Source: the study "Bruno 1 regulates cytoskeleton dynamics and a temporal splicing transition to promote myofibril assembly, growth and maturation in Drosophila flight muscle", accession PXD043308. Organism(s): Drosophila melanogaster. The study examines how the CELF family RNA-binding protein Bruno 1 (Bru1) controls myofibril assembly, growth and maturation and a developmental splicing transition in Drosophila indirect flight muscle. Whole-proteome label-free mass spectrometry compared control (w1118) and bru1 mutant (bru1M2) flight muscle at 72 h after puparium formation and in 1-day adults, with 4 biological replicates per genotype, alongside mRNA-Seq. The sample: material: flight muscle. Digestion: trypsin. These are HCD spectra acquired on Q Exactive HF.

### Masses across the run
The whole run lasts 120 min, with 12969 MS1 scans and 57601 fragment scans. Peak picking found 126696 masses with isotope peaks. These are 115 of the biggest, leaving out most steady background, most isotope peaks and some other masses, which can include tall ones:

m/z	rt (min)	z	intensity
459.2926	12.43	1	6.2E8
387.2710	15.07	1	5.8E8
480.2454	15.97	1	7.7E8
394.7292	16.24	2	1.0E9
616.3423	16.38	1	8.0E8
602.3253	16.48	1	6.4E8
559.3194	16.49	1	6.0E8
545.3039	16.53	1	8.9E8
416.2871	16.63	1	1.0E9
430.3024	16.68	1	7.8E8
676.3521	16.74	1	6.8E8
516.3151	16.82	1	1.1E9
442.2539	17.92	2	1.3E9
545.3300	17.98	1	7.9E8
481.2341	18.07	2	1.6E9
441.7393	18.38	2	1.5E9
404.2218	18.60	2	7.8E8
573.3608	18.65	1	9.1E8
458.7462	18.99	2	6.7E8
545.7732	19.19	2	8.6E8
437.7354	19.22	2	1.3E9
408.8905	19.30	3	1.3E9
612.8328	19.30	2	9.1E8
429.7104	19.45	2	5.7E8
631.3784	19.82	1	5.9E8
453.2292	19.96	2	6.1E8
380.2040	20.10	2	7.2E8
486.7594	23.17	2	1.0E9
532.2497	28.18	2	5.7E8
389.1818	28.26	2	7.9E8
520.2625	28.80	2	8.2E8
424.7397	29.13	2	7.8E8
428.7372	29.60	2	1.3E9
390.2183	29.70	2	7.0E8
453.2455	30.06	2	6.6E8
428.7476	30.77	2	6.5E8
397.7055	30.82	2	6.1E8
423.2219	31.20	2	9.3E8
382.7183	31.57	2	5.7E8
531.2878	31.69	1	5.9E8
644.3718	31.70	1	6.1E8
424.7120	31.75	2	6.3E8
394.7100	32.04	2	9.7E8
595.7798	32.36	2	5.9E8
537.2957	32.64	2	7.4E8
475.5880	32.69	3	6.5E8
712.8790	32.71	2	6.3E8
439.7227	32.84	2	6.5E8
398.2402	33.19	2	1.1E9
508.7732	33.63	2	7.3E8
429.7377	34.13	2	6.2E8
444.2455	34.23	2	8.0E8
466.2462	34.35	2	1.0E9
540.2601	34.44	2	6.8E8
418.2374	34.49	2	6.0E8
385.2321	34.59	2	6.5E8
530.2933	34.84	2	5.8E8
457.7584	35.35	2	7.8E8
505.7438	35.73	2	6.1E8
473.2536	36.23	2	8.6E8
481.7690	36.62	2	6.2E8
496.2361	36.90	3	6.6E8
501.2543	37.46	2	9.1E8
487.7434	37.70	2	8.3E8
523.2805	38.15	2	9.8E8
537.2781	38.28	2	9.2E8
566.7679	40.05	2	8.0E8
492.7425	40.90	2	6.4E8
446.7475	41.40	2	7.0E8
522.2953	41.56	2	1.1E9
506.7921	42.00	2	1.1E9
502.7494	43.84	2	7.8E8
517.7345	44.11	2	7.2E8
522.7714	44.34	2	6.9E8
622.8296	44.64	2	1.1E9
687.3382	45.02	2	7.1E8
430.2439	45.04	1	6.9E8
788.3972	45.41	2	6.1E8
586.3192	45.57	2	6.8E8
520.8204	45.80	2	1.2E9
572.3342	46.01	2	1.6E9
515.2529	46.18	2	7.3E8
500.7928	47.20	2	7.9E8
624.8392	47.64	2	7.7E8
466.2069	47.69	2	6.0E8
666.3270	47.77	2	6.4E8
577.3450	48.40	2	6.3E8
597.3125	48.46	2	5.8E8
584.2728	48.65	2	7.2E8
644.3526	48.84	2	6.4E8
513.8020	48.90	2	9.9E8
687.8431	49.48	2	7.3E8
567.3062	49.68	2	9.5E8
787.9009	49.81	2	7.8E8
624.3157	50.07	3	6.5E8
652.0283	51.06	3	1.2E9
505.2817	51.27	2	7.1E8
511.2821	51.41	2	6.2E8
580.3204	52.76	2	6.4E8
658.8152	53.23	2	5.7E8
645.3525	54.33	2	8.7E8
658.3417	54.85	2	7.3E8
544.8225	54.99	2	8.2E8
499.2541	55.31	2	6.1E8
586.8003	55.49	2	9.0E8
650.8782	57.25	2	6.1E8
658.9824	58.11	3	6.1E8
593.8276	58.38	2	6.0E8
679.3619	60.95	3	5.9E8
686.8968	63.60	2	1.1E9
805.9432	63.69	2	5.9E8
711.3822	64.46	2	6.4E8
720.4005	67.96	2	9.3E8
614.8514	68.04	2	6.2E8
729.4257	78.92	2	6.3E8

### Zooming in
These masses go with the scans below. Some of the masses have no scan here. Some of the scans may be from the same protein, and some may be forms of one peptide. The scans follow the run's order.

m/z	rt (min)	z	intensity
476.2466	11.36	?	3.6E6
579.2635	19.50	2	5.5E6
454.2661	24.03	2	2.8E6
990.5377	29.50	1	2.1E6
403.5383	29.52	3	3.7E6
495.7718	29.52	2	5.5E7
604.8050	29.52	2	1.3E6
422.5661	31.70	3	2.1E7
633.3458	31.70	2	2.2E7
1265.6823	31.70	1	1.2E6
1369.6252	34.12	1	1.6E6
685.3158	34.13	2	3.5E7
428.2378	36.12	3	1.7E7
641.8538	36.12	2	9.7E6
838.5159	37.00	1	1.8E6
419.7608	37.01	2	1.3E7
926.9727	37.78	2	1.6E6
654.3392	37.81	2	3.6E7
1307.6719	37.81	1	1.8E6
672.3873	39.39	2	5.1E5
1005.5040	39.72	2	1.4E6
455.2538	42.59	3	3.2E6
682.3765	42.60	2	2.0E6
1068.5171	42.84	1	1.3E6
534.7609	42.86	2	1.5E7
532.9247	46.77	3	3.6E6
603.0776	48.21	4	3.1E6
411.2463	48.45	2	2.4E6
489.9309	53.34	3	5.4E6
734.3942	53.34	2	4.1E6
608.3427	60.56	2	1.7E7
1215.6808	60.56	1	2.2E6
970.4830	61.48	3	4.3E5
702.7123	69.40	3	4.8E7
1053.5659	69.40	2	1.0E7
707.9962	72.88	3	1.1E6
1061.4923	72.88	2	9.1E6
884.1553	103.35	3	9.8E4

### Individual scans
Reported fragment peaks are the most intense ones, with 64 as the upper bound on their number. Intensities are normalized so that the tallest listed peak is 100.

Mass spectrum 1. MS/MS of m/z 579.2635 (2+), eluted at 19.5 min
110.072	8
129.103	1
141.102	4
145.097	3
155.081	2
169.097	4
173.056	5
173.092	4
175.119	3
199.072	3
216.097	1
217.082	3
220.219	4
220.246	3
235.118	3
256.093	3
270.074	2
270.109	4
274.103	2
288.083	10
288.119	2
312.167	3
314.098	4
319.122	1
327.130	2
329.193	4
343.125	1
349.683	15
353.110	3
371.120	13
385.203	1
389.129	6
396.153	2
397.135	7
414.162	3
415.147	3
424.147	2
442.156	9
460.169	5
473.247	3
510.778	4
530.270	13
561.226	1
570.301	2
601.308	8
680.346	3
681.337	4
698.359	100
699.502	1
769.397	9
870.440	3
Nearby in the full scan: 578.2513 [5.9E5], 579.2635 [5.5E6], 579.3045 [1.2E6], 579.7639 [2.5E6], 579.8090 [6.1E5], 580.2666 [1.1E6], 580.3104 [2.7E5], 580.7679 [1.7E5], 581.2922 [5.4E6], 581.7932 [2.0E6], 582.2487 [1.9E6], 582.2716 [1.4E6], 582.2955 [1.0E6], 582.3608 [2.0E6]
Identified fragments: 175.12 y1 | 329.19 y3 | 473.25 y5 | 530.27 y6 | 601.31 y7 | 698.36 y8 | 349.68 y8²⁺ | 769.40 y9 | 385.20 y9²⁺ | 870.44 y10 | 173.06 b2 | 288.08 b3 | 389.13 b4 | 460.17 b5 | 312.17 y3-NH3 | 680.35 y8-H2O | 681.34 y8-NH3 | 270.07 b3-H2O | 371.12 b4-H2O | 442.16 b5-H2O | 141.10 int(AP-CO) | 145.10 int(TA-CO) | 155.08 int(PG) | 169.10 int(AP) | 173.09 int(TA) | 199.07 int(DT-H2O) | 217.08 int(DT) | 256.09 int(GDT-H2O) | 270.11 int(DTA-H2O) | 274.10 int(GDT) | 288.12 int(DTA)
Top hit: DGDTAPAGGSPGR
Estimated probability: 0.99
Alternative assignments: n/a
Protein: Protein Obscurin (Obsc, A8DYP0)

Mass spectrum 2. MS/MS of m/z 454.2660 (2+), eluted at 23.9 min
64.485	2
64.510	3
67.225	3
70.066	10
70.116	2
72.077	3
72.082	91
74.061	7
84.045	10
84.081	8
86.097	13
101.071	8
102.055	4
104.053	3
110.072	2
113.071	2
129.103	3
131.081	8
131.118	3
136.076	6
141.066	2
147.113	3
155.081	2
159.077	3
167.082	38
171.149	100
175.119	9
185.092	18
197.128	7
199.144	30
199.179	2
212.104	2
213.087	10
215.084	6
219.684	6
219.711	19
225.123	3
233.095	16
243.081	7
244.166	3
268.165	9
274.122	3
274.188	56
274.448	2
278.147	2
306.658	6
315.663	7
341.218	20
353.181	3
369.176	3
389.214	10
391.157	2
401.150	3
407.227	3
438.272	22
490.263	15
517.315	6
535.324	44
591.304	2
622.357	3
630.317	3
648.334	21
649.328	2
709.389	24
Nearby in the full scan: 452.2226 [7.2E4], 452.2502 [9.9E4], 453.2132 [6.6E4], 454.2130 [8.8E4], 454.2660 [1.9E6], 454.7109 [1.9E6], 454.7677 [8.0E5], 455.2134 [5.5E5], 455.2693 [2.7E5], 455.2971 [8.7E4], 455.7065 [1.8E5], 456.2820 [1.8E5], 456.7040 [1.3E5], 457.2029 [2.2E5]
Identified fragments: 147.11 y1 | 244.17 y2 | 341.22 y3 | 438.27 y4 | 535.32 y5 | 268.17 y5²⁺ | 622.36 y6 | 709.39 y7 | 199.14 b2 | 129.10 y1-H2O | 171.15 a2 | 167.08 int(SP-H2O) | 185.09 int(SP) | 369.18 int(SSPP) | 70.07 immonium P | 72.08 immonium V | 84.08 immonium K-NH3
Top hit: VVSSPPPPK
Estimated probability: 0.99
Alternative assignments: n/a
Protein: Protein Obscurin (Obsc, A8DYP0)

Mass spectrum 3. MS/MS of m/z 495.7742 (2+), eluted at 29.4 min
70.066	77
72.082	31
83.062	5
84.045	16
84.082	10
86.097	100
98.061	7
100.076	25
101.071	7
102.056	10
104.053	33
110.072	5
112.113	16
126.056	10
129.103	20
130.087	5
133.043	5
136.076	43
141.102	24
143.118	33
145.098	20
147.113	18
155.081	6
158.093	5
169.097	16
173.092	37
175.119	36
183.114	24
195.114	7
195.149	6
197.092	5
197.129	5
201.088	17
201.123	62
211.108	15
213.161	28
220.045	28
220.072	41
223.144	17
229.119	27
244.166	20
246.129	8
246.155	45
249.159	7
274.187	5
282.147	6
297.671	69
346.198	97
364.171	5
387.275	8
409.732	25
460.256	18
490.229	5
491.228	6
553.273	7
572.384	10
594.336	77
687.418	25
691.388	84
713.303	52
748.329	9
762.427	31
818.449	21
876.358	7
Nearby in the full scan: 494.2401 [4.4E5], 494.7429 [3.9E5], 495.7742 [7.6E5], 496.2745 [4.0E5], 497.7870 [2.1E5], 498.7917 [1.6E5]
Identified fragments: 175.12 y1 | 594.34 y5 | 297.67 y5²⁺ | 691.39 y6 | 346.20 y6²⁺ | 762.43 y7 | 229.12 b2 | 158.09 y1-NH3 | 211.11 b2-H2O | 282.15 b3-H2O | 102.06 a1 | 201.12 a2 | 141.10 int(AP-CO) | 169.10 int(AP) | 195.11 int(PP) | 70.07 immonium P | 72.08 immonium V | 84.05 immonium E-H2O | 101.07 immonium Q
Top hit: EVAPPPQPR
Estimated probability: 0.90
Alternative assignments: n/a
Protein: Protein Obscurin (Obsc, A8DYP0)

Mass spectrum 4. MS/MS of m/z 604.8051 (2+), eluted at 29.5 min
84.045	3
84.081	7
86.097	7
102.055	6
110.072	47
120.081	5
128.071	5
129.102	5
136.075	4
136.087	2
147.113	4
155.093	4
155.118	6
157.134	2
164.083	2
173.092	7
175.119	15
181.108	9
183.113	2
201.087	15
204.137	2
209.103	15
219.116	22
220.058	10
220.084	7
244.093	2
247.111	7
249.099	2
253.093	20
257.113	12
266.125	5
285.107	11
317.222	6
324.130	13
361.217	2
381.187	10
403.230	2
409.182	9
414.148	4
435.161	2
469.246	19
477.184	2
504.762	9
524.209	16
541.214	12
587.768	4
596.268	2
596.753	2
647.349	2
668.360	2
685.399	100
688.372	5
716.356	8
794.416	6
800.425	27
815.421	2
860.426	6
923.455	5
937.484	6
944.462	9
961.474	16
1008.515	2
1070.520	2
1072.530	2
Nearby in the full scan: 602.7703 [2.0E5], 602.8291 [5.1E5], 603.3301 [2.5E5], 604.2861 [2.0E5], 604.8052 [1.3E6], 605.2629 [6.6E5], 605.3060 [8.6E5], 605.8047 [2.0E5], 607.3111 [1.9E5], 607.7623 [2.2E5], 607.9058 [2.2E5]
Identified fragments: 175.12 y1 | 361.22 y3 | 685.40 y6 | 800.43 y7 | 937.48 y8 | 469.25 y8²⁺ | 1008.52 y9 | 504.76 y9²⁺ | 201.09 b2 | 409.18 b4 | 524.21 b5 | 173.09 a2 | 381.19 a4 | 181.11 int(AH-CO) | 209.10 int(AH) | 253.09 int(HD) | 324.13 int(AHD) | 84.05 immonium E-H2O | 86.10 immonium L/I | 102.06 immonium E | 110.07 immonium H
Top hit: AEAHDPNLSVR
Estimated probability: 0.99
Alternative assignments: n/a
Protein: Protein Obscurin (Obsc, A8DYP0)

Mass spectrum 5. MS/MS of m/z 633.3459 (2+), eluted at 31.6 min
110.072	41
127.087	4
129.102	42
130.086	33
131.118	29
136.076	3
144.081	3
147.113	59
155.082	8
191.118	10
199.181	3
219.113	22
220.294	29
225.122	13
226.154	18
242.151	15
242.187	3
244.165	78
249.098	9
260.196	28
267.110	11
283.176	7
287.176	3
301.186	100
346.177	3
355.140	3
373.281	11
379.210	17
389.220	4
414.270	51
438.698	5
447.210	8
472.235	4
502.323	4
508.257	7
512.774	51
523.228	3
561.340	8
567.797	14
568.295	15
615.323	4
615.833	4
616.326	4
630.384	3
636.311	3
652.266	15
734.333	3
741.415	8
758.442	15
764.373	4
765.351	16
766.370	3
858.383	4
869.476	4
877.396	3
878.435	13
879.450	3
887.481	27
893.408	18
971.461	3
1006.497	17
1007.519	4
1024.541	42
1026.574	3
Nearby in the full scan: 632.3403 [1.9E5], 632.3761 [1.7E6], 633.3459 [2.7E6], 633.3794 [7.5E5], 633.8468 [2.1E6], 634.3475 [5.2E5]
Identified fragments: 147.11 y1 | 260.20 y2 | 373.28 y3 | 502.32 y4 | 630.38 y5 | 758.44 y6 | 887.48 y7 | 1024.54 y8 | 512.77 y8²⁺ | 242.15 b2 | 379.21 b3 | 508.26 b4 | 636.31 b5 | 764.37 b6 | 893.41 b7 | 447.21 b7²⁺ | 1006.50 b8 | 129.10 y1-H2O | 130.09 y1-NH3 | 242.19 y2-H2O | 741.42 y6-NH3 | 869.48 y7-H2O | 1007.52 y8-NH3 | 567.80 y9-H2O²⁺ | 568.30 y9-NH3²⁺ | 225.12 b2-NH3 | 438.70 b7-NH3²⁺ | 249.10 int(HE-H2O) | 267.11 int(HE) | 523.23 int(QHEQ) | 110.07 immonium H
Top hit: LQHEQQELLK
Estimated probability: 0.99
Alternative assignments: n/a
Protein: Protein Obscurin (Obsc, A8DYP0)

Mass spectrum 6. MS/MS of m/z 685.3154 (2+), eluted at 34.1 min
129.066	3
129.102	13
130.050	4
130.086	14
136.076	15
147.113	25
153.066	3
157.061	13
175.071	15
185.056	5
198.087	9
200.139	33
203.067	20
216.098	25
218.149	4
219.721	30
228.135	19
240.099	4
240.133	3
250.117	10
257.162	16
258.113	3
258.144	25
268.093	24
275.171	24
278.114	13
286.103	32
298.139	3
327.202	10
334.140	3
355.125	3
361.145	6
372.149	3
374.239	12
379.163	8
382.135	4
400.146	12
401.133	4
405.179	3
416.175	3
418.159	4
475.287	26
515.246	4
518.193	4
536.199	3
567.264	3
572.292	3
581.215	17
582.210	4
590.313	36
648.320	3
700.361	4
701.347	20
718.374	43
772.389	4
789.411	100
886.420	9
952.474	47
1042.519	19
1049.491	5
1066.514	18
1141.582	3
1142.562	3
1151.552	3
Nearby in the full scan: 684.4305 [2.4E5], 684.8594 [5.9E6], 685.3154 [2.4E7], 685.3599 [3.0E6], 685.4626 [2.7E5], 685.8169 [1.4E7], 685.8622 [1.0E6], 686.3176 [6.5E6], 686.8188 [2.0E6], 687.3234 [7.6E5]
Identified fragments: 147.11 y1 | 275.17 y2 | 374.24 y3 | 475.29 y4 | 590.31 y5 | 718.37 y6 | 789.41 y7 | 952.47 y8 | 1066.51 y9 | 203.07 b2 | 418.16 b4 | 581.22 b5 | 129.10 y1-H2O | 130.09 y1-NH3 | 257.16 y2-H2O | 258.14 y2-NH3 | 700.36 y6-H2O | 701.35 y6-NH3 | 772.39 y7-NH3 | 1049.49 y9-NH3 | 185.06 b2-H2O | 286.10 b3-H2O | 400.15 b4-H2O | 401.13 b4-NH3 | 175.07 a2 | 198.09 int(TN-H2O) | 216.10 int(TN) | 250.12 int(NY-CO) | 278.11 int(NY) | 379.16 int(TNY) | 416.18 int(AQDT) | 136.08 immonium Y
Top hit: DSTNYAQDTVQK
Estimated probability: 0.99
Alternative assignments: n/a
Protein: Protein Obscurin (Obsc, A8DYP0)
Further peaks fit a co-eluting peptide: NLVGVTHTEAEAK/2 at m/z 684.86, with 218.15 y2 | 228.14 b2 | 327.20 b3 | 648.32 y6 | 886.42 y8 | 1042.52 y10 | 1141.58 y11

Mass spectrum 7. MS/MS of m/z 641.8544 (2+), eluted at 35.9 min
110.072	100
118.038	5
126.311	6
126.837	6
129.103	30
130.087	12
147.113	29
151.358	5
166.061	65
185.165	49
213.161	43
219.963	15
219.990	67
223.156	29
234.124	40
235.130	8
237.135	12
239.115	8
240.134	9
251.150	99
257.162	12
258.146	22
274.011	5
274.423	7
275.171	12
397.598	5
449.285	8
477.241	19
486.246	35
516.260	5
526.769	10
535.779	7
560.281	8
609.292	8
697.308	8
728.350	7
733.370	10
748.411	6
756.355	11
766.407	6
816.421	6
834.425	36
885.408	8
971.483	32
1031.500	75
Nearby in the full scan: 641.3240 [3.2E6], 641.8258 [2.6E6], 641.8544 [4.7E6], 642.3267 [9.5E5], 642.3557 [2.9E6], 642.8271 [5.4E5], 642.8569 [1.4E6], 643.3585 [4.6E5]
Identified fragments: 147.11 y1 | 275.17 y2 | 733.37 y6 | 834.43 y7 | 971.48 y8 | 486.25 y8²⁺ | 535.78 y9²⁺ | 213.16 b2 | 449.29 b4 | 766.41 b7 | 129.10 y1-H2O | 130.09 y1-NH3 | 257.16 y2-H2O | 258.15 y2-NH3 | 816.42 y7-H2O | 477.24 y8-H2O²⁺ | 526.77 y9-H2O²⁺ | 748.41 b7-H2O | 560.28 b10-NH3²⁺ | 185.17 a2 | 237.14 int(VH) | 239.12 int(HT) | 110.07 immonium H
Top hit: VLVHTESLEQK
Estimated probability: 0.99
Alternative assignments: n/a
Protein: Protein Obscurin (Obsc, A8DYP0)

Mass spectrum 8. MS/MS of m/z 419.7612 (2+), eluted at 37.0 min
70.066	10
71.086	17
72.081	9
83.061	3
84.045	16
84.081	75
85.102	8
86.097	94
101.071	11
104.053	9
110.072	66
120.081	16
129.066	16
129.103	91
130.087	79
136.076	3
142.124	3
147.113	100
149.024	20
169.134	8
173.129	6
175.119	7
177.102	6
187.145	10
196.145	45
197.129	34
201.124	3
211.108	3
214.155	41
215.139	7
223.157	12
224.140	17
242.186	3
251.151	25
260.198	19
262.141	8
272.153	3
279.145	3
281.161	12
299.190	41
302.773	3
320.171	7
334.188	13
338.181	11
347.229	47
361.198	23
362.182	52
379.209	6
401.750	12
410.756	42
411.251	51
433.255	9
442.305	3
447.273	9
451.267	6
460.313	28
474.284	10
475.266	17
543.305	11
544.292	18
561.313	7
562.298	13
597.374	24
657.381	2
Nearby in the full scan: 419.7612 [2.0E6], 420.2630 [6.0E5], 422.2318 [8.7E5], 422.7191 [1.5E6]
Identified fragments: 147.11 y1 | 260.20 y2 | 347.23 y3 | 460.31 y4 | 597.37 y5 | 299.19 y5²⁺ | 379.21 b3 | 129.10 y1-H2O | 130.09 y1-NH3 | 242.19 y2-H2O | 442.31 y4-H2O | 224.14 b2-H2O | 361.20 b3-H2O | 362.18 b3-NH3 | 474.28 b4-H2O | 475.27 b4-NH3 | 561.31 b5-H2O | 562.30 b5-NH3 | 281.16 b5-H2O²⁺ | 101.07 a1 | 214.16 a2 | 410.76 p-H2O²⁺ | 411.25 p-NH3²⁺ | 173.13 int(LS-CO) | 201.12 int(LS) | 223.16 int(IH-CO) | 251.15 int(IH) | 320.17 int(HLS-H2O) | 338.18 int(HLS) | 451.27 int(IHLS) | 84.05 immonium Q-NH3 | 84.08 immonium K-NH3 | 86.10 immonium L/I | 110.07 immonium H
Top hit: QIHLSLK
Estimated probability: 0.99
Alternative assignments: n/a
Protein: Protein Obscurin (Obsc, A8DYP0)

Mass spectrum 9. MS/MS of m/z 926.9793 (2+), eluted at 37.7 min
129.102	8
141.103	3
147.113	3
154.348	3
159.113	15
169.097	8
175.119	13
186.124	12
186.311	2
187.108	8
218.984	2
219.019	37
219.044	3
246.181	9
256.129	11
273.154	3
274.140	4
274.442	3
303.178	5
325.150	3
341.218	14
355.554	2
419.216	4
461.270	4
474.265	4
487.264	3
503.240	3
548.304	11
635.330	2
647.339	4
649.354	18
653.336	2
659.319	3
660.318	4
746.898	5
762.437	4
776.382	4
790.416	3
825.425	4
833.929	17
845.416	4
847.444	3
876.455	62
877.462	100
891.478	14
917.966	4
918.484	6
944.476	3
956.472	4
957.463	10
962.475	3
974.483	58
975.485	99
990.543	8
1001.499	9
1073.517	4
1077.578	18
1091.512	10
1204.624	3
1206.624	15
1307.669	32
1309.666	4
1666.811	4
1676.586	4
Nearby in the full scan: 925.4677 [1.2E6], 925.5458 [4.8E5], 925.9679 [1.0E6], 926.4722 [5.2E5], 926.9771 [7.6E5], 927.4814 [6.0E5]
Identified fragments: 147.11 y1 | 246.18 y2 | 461.27 y4 | 548.30 y5 | 649.35 y6 | 762.44 y7 | 891.48 y8 | 990.54 y9 | 1077.58 y10 | 1206.62 y11 | 1307.67 y12 | 746.90 y13²⁺ | 790.42 y14²⁺ | 833.93 y15²⁺ | 187.11 b2 | 274.14 b3 | 647.34 b6 | 776.38 b7 | 962.48 b9 | 1091.51 b10 | 653.34 b12²⁺ | 129.10 y1-H2O | 487.26 y9-NH3²⁺ | 169.10 b2-H2O | 256.13 b3-H2O | 944.48 b9-H2O | 1073.52 b10-H2O | 159.11 a2 | 917.97 p-H2O²⁺
Top hit: SVSSK[Carbamidomethyl]TESVEITSSQVK
Estimated probability: 0.90
Alternative assignments: n/a
Protein: Protein Obscurin (Obsc, A8DYP0)

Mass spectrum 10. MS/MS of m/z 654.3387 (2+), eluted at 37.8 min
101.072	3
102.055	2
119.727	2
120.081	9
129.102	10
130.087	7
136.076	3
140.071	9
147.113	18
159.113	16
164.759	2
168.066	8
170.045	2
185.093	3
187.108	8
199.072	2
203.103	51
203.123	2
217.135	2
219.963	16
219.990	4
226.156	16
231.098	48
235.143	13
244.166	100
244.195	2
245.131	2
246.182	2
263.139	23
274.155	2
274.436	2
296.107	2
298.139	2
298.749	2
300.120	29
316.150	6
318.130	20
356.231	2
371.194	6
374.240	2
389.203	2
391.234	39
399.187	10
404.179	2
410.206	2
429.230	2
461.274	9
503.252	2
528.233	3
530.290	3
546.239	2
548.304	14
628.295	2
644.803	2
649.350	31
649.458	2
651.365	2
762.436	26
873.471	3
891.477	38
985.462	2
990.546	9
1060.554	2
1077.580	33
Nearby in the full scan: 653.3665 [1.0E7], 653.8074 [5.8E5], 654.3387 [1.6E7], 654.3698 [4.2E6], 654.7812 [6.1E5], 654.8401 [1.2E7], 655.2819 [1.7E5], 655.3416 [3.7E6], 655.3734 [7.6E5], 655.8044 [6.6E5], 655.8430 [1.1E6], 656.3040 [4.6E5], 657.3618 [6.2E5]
Compared with scan 9, the neutral mass is about 545.28 Da lighter. Shared peaks include that scan's y2, y4, y5, y6, y7, y8, y9 and y10. Shifted by that mass: scan 9's b7 to 231.10 (b2 here), b10 to 546.24 (b5 here).
Identified fragments: 147.11 y1 | 246.18 y2 | 374.24 y3 | 461.27 y4 | 548.30 y5 | 649.35 y6 | 762.44 y7 | 891.48 y8 | 990.55 y9 | 1077.58 y10 | 231.10 b2 | 318.13 b3 | 546.24 b5 | 129.10 y1-H2O | 130.09 y1-NH3 | 356.23 y3-H2O | 530.29 y5-H2O | 873.47 y8-H2O | 1060.55 y10-NH3 | 300.12 b3-H2O | 399.19 b4-H2O | 528.23 b5-H2O | 203.10 a2 | 159.11 int(SV-CO) | 187.11 int(SV) | 298.14 int(ESV-H2O) | 316.15 int(ESV) | 389.20 int(ITSS) | 404.18 int(TSSQ) | 101.07 immonium Q | 102.06 immonium E
Top hit: TESVEITSSQVK
Estimated probability: 0.99
Alternative assignments: n/a
Protein: Protein Obscurin (Obsc, A8DYP0)

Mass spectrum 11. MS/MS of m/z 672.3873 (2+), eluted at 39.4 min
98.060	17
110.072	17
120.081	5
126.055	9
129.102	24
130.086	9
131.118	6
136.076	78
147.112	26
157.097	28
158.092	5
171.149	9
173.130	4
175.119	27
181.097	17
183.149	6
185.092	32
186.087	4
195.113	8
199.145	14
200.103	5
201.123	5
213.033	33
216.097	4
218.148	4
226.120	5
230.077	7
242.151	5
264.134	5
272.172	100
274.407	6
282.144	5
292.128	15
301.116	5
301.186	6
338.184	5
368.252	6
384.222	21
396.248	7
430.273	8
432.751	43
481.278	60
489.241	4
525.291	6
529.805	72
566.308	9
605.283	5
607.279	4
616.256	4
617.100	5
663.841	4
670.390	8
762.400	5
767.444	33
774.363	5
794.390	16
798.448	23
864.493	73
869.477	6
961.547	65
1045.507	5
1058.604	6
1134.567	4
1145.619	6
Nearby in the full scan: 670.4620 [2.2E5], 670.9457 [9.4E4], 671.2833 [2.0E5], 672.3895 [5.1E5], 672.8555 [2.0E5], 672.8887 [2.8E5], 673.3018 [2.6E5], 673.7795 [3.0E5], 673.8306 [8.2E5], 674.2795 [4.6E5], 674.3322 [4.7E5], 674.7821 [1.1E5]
Identified fragments: 147.11 y1 | 670.39 y6 | 767.44 y7 | 384.22 y7²⁺ | 864.49 y8 | 432.75 y8²⁺ | 961.55 y9 | 481.28 y9²⁺ | 1058.60 y10 | 529.81 y10²⁺ | 199.15 b2 | 129.10 y1-H2O | 130.09 y1-NH3 | 171.15 a2 | 157.10 int(SP-CO) | 185.09 int(SP) | 195.11 int(PP) | 200.10 int(QA) | 226.12 int(PQ) | 264.13 int(SPP-H2O) | 282.14 int(SPP)
Top hit: VVSPPPPPQAQVK
Estimated probability: 0.98
Alternative assignments: n/a
Protein: Protein Obscurin (Obsc, A8DYP0)

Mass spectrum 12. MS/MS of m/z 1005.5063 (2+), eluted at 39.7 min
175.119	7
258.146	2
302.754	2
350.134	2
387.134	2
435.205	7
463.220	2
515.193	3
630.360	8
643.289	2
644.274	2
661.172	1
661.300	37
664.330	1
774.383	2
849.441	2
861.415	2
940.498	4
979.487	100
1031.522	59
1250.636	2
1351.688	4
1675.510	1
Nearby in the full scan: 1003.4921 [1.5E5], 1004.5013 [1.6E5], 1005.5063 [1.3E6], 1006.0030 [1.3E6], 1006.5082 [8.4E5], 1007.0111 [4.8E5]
Identified fragments: 175.12 y1 | 664.33 y6 | 849.44 y7 | 1250.64 y11 | 1351.69 y12
Top hit: TESVEITSSQVK[Carbamidomethyl]SSSEVR
Estimated probability: 0.40
Alternative assignments: n/a
Protein: Protein Obscurin (Obsc, A8DYP0), if the peptide is right

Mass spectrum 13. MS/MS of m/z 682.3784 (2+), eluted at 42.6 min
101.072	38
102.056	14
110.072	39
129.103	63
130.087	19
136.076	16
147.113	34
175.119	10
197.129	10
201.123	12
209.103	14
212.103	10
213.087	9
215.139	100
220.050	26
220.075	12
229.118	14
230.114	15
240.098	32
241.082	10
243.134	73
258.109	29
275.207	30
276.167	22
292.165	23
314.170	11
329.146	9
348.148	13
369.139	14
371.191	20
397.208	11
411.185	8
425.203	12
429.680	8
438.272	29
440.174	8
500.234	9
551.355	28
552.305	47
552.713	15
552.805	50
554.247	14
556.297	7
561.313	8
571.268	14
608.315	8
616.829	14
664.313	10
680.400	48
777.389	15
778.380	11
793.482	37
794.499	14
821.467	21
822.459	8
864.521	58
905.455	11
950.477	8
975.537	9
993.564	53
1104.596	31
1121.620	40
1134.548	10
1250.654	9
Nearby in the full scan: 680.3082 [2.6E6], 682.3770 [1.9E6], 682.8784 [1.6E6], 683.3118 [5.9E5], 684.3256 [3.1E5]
Identified fragments: 147.11 y1 | 275.21 y2 | 438.27 y3 | 551.36 y4 | 680.40 y5 | 793.48 y6 | 864.52 y7 | 993.56 y8 | 1121.62 y9 | 561.31 y9²⁺ | 1250.65 y10 | 243.13 b2 | 371.19 b3 | 500.23 b4 | 571.27 b5 | 129.10 y1-H2O | 130.09 y1-NH3 | 1104.60 y9-NH3 | 552.31 y9-H2O²⁺ | 552.81 y9-NH3²⁺ | 616.83 y10-H2O²⁺ | 554.25 b5-NH3 | 215.14 a2 | 230.11 int(EQ-CO) | 240.10 int(EQ-H2O) | 258.11 int(EQ) | 292.17 int(YK) | 314.17 int(EAI) | 329.15 int(QEA) | 101.07 immonium Q | 102.06 immonium E | 136.08 immonium Y
Top hit: LEQEAIELYKK
Estimated probability: 0.99
Alternative assignments: n/a
Protein: Protein Obscurin (Obsc, A8DYP0)

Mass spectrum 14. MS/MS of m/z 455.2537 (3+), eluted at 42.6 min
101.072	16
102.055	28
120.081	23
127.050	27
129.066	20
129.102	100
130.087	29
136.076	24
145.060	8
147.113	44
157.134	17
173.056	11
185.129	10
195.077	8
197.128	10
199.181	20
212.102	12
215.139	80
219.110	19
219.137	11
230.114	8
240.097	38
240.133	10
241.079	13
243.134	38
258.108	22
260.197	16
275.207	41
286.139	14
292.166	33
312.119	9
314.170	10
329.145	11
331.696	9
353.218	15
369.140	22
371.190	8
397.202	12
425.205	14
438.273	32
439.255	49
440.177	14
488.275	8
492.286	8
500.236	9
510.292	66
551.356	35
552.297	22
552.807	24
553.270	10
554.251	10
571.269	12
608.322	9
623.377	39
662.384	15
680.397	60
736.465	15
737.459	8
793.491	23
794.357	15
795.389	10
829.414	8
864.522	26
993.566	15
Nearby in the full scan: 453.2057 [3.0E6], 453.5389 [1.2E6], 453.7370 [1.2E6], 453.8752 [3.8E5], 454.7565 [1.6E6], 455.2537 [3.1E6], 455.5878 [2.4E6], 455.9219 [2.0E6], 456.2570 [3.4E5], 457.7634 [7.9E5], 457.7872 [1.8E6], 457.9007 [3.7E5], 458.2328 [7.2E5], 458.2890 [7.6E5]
The same neutral mass as scan 13, at another charge and at about the same time. The peaks in common include that scan's y1, y2, y3, y4, y5, y6, y7 and y8.
Identified fragments: 147.11 y1 | 275.21 y2 | 438.27 y3 | 551.36 y4 | 680.40 y5 | 793.49 y6 | 864.52 y7 | 993.57 y8 | 243.13 b2 | 371.19 b3 | 500.24 b4 | 571.27 b5 | 129.10 y1-H2O | 130.09 y1-NH3 | 662.38 y5-H2O | 331.70 y5-H2O²⁺ | 488.28 y8-H2O²⁺ | 552.81 y9-NH3²⁺ | 553.27 b5-H2O | 554.25 b5-NH3 | 795.39 b7-H2O | 215.14 a2 | 157.13 int(AI-CO) | 185.13 int(AI) | 230.11 int(EQ-CO) | 240.10 int(EQ-H2O) | 258.11 int(EQ) | 292.17 int(YK) | 314.17 int(EAI) | 329.15 int(QEA) | 101.07 immonium Q | 102.06 immonium E | 136.08 immonium Y
Top hit: LEQEAIELYKK
Estimated probability: 0.99
Alternative assignments: n/a
Protein: Protein Obscurin (Obsc, A8DYP0)

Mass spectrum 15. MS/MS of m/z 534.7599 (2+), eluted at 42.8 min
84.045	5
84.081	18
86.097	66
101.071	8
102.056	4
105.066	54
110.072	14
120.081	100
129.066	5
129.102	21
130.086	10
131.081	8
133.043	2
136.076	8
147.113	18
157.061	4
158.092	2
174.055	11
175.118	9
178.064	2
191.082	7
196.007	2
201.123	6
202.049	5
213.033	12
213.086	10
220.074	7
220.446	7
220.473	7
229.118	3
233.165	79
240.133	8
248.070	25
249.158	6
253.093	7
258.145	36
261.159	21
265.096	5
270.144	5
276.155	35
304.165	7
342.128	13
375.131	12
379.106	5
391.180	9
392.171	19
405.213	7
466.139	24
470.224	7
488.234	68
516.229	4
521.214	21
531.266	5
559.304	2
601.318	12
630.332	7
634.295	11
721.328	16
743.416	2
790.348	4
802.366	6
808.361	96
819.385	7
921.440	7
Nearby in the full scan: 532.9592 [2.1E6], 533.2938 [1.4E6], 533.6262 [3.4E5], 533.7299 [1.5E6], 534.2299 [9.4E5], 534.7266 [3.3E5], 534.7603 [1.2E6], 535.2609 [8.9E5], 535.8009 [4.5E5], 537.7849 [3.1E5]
Identified fragments: 175.12 y1 | 392.17 y3 | 521.21 y4 | 634.30 y5 | 721.33 y6 | 808.36 y7 | 921.44 y8 | 261.16 b2 | 158.09 y1-NH3 | 790.35 y7-H2O | 233.17 a2 | 201.12 int(LS) | 84.05 immonium E-H2O | 86.10 immonium L/I | 102.06 immonium E | 120.08 immonium F | 133.04 immonium C(cam)
Top hit: FLSSIEGC[Carbamidomethyl]R
Estimated probability: 0.99
Alternative assignments: n/a
Protein: Protein Obscurin (Obsc, A8DYP0)

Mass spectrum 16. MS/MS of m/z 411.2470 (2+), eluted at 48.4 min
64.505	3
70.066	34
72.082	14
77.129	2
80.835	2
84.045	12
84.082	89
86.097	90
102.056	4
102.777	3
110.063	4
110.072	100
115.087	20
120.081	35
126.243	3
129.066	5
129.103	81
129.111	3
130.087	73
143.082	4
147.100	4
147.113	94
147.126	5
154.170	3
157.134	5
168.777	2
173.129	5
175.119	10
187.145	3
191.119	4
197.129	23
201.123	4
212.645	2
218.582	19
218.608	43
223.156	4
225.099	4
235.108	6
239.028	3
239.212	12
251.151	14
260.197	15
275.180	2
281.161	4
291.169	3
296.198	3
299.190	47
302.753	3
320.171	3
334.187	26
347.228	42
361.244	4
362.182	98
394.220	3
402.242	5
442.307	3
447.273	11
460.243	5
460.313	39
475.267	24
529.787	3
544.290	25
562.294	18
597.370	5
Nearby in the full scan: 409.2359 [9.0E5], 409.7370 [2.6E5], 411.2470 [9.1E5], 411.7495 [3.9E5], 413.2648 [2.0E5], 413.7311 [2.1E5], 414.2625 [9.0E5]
Relative to scan 8, the neutral mass is about 17.03 Da lighter. Recurring here: that scan's y1, y2, y3, y4, y5 and y5²⁺. Moved by the same mass: scan 8's b3 to 362.18.
Identified fragments: 147.11 y1 | 260.20 y2 | 347.23 y3 | 460.31 y4 | 597.37 y5 | 299.19 y5²⁺ | 362.18 b3 | 475.27 b4 | 562.29 b5 | 129.10 y1-H2O | 130.09 y1-NH3 | 442.31 y4-H2O | 544.29 b5-H2O | 84.05 a1 | 197.13 a2 | 334.19 a3 | 447.27 a4 | 402.24 p-H2O²⁺ | 173.13 int(LS-CO) | 201.12 int(LS) | 223.16 int(IH-CO) | 251.15 int(IH) | 84.08 immonium K-NH3 | 86.10 immonium L/I | 110.07 immonium H
Top hit: [Gln->pyro-Glu]-QIHLSLK
Estimated probability: 0.98
Alternative assignments: n/a
Protein: Protein Obscurin (Obsc, A8DYP0)

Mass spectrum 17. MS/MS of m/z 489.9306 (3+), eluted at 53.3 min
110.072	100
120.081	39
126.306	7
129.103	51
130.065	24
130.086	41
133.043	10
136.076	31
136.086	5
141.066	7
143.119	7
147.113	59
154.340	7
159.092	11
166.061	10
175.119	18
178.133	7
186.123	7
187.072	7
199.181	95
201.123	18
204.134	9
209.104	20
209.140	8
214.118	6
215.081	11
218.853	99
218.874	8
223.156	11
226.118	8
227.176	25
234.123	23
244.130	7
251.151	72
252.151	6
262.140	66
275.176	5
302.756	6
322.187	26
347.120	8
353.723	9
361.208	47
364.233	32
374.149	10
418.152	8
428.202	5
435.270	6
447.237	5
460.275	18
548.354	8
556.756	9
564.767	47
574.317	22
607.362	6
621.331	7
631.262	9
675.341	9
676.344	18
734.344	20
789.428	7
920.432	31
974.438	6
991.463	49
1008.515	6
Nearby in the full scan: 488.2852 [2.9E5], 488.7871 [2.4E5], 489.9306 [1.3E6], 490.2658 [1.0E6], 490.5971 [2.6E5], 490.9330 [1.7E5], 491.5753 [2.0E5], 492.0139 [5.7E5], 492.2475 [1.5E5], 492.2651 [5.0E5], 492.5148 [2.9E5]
Identified fragments: 147.11 y1 | 262.14 y2 | 361.21 y3 | 460.28 y4 | 574.32 y5 | 734.34 y6 | 920.43 y7 | 991.46 y8 | 564.77 y9²⁺ | 227.18 b2 | 548.35 b5 | 1008.52 b8 | 129.10 y1-H2O | 130.09 y1-NH3 | 244.13 y2-H2O | 974.44 y8-NH3 | 199.18 a2 | 186.12 int(NV-CO) | 209.10 int(HA) | 214.12 int(NV) | 223.16 int(LH-CO) | 251.15 int(LH) | 322.19 int(LHA) | 347.12 int(WC[Carbamidomethyl]) | 364.23 int(LLH) | 374.15 int(C[Carbamidomethyl]NV) | 418.15 int(AWC[Carbamidomethyl]) | 435.27 int(LLHA) | 110.07 immonium H | 133.04 immonium C(cam) | 159.09 immonium W
Top hit: LLLHAWC[Carbamidomethyl]NVVDK
Estimated probability: 0.99
Alternative assignments: n/a
Protein: Protein Obscurin (Obsc, A8DYP0)

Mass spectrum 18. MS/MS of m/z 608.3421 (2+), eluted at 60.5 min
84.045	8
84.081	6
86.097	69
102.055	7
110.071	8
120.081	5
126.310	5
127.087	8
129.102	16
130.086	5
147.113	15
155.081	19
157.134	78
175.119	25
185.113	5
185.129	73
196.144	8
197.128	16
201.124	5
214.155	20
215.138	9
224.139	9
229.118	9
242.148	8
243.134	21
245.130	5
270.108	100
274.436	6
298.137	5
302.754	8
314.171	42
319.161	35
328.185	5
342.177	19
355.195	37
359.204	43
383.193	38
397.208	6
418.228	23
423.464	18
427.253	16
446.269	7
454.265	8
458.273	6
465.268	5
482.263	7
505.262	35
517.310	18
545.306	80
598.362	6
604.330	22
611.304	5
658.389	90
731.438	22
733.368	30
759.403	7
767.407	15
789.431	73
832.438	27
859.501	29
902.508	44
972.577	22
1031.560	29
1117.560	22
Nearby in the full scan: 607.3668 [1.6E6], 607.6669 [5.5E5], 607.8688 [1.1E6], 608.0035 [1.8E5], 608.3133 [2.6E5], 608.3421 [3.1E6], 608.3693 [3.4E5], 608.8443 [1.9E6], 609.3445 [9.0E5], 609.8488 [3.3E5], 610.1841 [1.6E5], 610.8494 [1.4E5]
Identified fragments: 175.12 y1 | 359.20 y3 | 458.27 y4 | 545.31 y5 | 658.39 y6 | 789.43 y7 | 902.51 y8 | 1031.56 y9 | 185.13 b2 | 314.17 b3 | 427.25 b4 | 342.18 y3-NH3 | 157.13 a2 | 197.13 int(VP) | 201.12 int(LS) | 215.14 int(LE-CO) | 243.13 int(LE) | 245.13 int(LM) | 84.05 immonium E-H2O | 86.10 immonium L/I | 102.06 immonium E
Top hit: ALELMLSVPSR
Estimated probability: 0.99
Alternative assignments: n/a
Protein: Protein Obscurin (Obsc, A8DYP0)
Further peaks fit a co-eluting peptide: QLIQTLAASIR/2 at m/z 607.37, with 242.15 b2 | 446.27 y4 | 517.31 y5 | 731.44 y7 | 859.50 y8

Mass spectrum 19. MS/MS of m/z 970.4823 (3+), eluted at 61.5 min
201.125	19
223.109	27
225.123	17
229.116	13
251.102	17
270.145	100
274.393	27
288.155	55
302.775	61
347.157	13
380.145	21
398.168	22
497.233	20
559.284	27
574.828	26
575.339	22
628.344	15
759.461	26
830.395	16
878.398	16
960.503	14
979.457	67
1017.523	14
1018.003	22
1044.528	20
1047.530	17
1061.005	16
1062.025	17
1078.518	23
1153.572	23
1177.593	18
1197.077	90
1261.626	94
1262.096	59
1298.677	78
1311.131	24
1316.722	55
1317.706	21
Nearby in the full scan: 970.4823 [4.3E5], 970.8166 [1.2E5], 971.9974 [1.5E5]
Identified fragments: 878.40 y8 | 979.46 y9 | 1078.52 y10 | 1177.59 y11 | 1017.52 y18²⁺ | 1153.57 y21²⁺ | 1197.08 y22²⁺ | 1261.63 y23²⁺ | 1311.13 y24²⁺ | 288.16 b3 | 270.15 b3-H2O | 201.13 int(TV) | 229.12 int(VE)
Top hit: STVVESGQSSEIREEIVVTEESSLEGK isolated at M+1
Estimated probability: 0.90
Alternative assignments: n/a
Protein: Protein Obscurin (Obsc, A8DYP0)

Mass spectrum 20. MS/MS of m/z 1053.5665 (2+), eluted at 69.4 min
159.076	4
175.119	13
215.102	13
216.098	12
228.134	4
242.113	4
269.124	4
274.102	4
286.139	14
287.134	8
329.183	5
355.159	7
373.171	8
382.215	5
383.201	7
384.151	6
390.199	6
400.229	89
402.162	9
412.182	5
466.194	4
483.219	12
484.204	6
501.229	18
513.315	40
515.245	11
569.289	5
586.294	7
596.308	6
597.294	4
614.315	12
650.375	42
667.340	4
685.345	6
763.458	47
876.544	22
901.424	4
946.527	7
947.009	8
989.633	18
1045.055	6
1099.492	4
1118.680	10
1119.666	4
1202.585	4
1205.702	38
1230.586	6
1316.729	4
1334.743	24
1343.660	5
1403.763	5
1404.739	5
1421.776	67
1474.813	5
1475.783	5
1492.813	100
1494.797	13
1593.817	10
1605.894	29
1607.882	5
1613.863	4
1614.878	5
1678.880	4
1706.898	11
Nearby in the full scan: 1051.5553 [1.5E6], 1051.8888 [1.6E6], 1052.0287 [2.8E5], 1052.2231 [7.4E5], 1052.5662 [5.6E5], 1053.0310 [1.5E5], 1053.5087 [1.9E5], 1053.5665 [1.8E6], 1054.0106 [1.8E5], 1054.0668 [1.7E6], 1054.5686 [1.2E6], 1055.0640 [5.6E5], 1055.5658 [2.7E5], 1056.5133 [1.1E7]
Identified fragments: 175.12 y1 | 400.23 y3 | 513.32 y4 | 650.38 y5 | 763.46 y6 | 876.54 y7 | 989.63 y8 | 1118.68 y9 | 1205.70 y10 | 1334.74 y11 | 1421.78 y12 | 1492.81 y13 | 1605.89 y14 | 946.53 y17²⁺ | 215.10 b2 | 286.14 b3 | 373.17 b4 | 501.23 b5 | 614.32 b6 | 685.35 b7 | 901.42 b9 | 1230.59 b12 | 1343.66 b13 | 1593.82 b15 | 1706.90 b16 | 383.20 y3-NH3 | 1316.73 y11-H2O | 1403.76 y12-H2O | 1404.74 y12-NH3 | 1474.81 y13-H2O | 1475.78 y13-NH3 | 355.16 b4-H2O | 483.22 b5-H2O | 484.20 b5-NH3 | 596.31 b6-H2O | 597.29 b6-NH3 | 667.34 b7-H2O | 1099.49 b11-H2O | 1202.59 a12 | 1045.06 p-NH3²⁺ | 159.08 int(AS) | 216.10 int(SQ) | 269.12 int(ASQ-H2O) | 274.10 int(DAS) | 287.13 int(ASQ) | 329.18 int(SQI) | 402.16 int(DASQ)
Top hit: VDASQIASESELILHLPQR
Estimated probability: 0.99
Alternative assignments: n/a
Protein: Protein Obscurin (Obsc, A8DYP0)

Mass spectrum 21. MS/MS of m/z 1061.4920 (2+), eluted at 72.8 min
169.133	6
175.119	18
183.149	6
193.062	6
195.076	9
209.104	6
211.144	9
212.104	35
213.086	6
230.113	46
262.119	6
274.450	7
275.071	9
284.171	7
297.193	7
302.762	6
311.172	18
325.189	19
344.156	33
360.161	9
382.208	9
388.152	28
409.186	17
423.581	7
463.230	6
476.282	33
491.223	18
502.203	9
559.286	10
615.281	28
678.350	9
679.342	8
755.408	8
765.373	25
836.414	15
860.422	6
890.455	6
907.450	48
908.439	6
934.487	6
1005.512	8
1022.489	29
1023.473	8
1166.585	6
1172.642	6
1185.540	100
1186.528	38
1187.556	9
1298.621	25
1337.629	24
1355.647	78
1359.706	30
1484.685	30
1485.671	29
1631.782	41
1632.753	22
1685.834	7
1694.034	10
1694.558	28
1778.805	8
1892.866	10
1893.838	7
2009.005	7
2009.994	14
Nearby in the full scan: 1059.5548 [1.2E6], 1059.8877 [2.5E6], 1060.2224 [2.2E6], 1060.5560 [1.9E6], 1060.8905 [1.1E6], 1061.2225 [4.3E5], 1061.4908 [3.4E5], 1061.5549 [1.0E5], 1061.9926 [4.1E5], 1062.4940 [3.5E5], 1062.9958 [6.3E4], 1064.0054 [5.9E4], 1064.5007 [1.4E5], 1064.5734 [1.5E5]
Identified fragments: 175.12 y1 | 476.28 y4 | 678.35 y6 | 765.37 y7 | 836.41 y8 | 907.45 y9 | 1185.54 y11 | 1298.62 y12 | 1355.65 y13 | 1484.69 y14 | 1778.81 y16 | 1892.87 y17 | 230.11 b2 | 344.16 b3 | 491.22 b4 | 1337.63 y13-H2O | 212.10 b2-H2O | 213.09 b2-NH3 | 463.23 a4 | 262.12 int(NF) | 409.19 int(NFF)
Top hit: TQNFFEGIYDAASSDTSLR
Estimated probability: 0.99
Alternative assignments: n/a
Protein: Protein Obscurin (Obsc, A8DYP0)

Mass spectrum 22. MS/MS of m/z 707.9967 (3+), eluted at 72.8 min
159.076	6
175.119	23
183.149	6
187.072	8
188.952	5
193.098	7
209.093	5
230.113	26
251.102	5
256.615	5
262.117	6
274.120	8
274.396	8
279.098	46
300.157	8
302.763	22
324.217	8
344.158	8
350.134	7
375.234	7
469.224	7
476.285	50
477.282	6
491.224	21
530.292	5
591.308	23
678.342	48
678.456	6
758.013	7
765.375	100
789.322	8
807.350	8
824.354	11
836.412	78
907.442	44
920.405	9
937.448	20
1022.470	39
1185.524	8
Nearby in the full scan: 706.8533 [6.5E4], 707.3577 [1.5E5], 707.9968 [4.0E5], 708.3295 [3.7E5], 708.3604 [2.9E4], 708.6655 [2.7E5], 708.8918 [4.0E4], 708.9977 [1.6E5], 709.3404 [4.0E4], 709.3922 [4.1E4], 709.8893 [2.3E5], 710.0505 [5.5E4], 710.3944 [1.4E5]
The same neutral mass as scan 21, in a different charge state and at about the same time. Recurring here: scan 21's b4, y1, y4, y6, y7, y8, y9 and y11.
Identified fragments: 175.12 y1 | 375.23 y3 | 476.29 y4 | 591.31 y5 | 678.34 y6 | 765.38 y7 | 836.41 y8 | 907.44 y9 | 1022.47 y10 | 1185.52 y11 | 230.11 b2 | 344.16 b3 | 491.22 b4 | 824.35 b7 | 937.45 b8 | 920.41 b8-NH3 | 159.08 int(AS) | 187.07 int(EG) | 251.10 int(YD-CO) | 262.12 int(NF) | 279.10 int(YD) | 300.16 int(EGI) | 350.13 int(YDA)
Top hit: TQNFFEGIYDAASSDTSLR
Estimated probability: 0.99
Alternative assignments: n/a
Protein: Protein Obscurin (Obsc, A8DYP0)

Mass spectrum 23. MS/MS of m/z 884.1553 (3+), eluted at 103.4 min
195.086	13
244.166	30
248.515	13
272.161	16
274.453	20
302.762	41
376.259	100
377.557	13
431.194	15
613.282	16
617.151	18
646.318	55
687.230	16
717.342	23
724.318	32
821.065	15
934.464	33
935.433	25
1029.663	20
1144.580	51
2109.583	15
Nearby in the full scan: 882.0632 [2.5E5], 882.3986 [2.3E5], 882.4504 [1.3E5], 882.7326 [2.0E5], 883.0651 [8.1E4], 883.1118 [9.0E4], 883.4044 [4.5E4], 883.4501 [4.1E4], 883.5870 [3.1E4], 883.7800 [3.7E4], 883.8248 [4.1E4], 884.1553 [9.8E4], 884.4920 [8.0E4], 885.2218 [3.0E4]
Identified fragments: 1029.66 y9 | 724.32 b6 | 934.46 b8 | 1144.58 b10
Top hit: M[Oxidation]PGFFQPLPLIAYETTIEILIVK isolated at M+1
Estimated probability: 0.50
Alternative assignments: MP[Oxidation]GFFQPLPLIAYETTIEILIVK isolated at M+1 0.05
Positional isomers that this scan does not fully resolve.
Protein: Protein Obscurin (Obsc, A8DYP0), if the peptide is right

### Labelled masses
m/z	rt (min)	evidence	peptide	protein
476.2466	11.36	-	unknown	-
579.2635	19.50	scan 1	DGDTAPAGGSPGR	Obsc
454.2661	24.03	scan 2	VVSSPPPPK	Obsc
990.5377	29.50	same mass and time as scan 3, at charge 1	EVAPPPQPR	Obsc
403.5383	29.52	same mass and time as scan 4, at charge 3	AEAHDPNLSVR	Obsc
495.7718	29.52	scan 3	EVAPPPQPR	Obsc
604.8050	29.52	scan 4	AEAHDPNLSVR	Obsc
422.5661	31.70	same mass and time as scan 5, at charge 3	LQHEQQELLK	Obsc
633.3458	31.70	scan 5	LQHEQQELLK	Obsc
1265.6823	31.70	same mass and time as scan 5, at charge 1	LQHEQQELLK	Obsc
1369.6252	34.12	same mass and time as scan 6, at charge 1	DSTNYAQDTVQK	Obsc
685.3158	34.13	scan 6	DSTNYAQDTVQK	Obsc
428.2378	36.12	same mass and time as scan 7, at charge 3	VLVHTESLEQK	Obsc
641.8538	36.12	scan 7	VLVHTESLEQK	Obsc
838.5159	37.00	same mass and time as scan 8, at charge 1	QIHLSLK	Obsc
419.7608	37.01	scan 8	QIHLSLK	Obsc
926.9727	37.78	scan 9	SVSSK[Carbamidomethyl]TESVEITSSQVK	Obsc
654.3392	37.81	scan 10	TESVEITSSQVK	Obsc
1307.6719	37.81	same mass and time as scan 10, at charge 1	TESVEITSSQVK	Obsc
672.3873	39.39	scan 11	VVSPPPPPQAQVK	Obsc
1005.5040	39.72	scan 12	TESVEITSSQVK[Carbamidomethyl]SSSEVR (only a guess)	Obsc, if the peptide is right
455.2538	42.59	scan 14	LEQEAIELYKK	Obsc
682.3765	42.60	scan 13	LEQEAIELYKK	Obsc
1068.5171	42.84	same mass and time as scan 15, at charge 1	FLSSIEGC[Carbamidomethyl]R	Obsc
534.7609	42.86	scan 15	FLSSIEGC[Carbamidomethyl]R	Obsc
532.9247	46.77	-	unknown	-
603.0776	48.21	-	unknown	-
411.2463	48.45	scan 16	[Gln->pyro-Glu]-QIHLSLK	Obsc
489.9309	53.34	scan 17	LLLHAWC[Carbamidomethyl]NVVDK	Obsc
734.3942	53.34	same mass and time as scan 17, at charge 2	LLLHAWC[Carbamidomethyl]NVVDK	Obsc
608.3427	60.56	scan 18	ALELMLSVPSR	Obsc
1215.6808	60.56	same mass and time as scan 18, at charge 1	ALELMLSVPSR	Obsc
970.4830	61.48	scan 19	STVVESGQSSEIREEIVVTEESSLEGK isolated at M+1	Obsc
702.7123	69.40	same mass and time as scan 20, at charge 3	VDASQIASESELILHLPQR	Obsc
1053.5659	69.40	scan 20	VDASQIASESELILHLPQR	Obsc
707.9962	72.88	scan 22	TQNFFEGIYDAASSDTSLR	Obsc
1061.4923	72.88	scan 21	TQNFFEGIYDAASSDTSLR	Obsc
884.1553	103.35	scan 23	M[Oxidation]PGFFQPLPLIAYETTIEILIVK isolated at M+1 (only a guess)	Obsc, if the peptide is right

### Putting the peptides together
- Scans 1, 2, 3, 4, 5, 6, 7, 8, 9, 10, 11, 13, 14, 15, 16, 17, 18, 19, 20, 21 and 22: 18 peptides of Protein Obscurin (Obsc, A8DYP0). These scans cover residues 250-260, 266-274, 283-294, 346-352, 399-428, 446-466, 472-488, 496-508, 515-523, 546-554, 611-637, 687-699, 790-819 and 837-848 of its 4218 residues. Scans 12 and 23 may belong here too.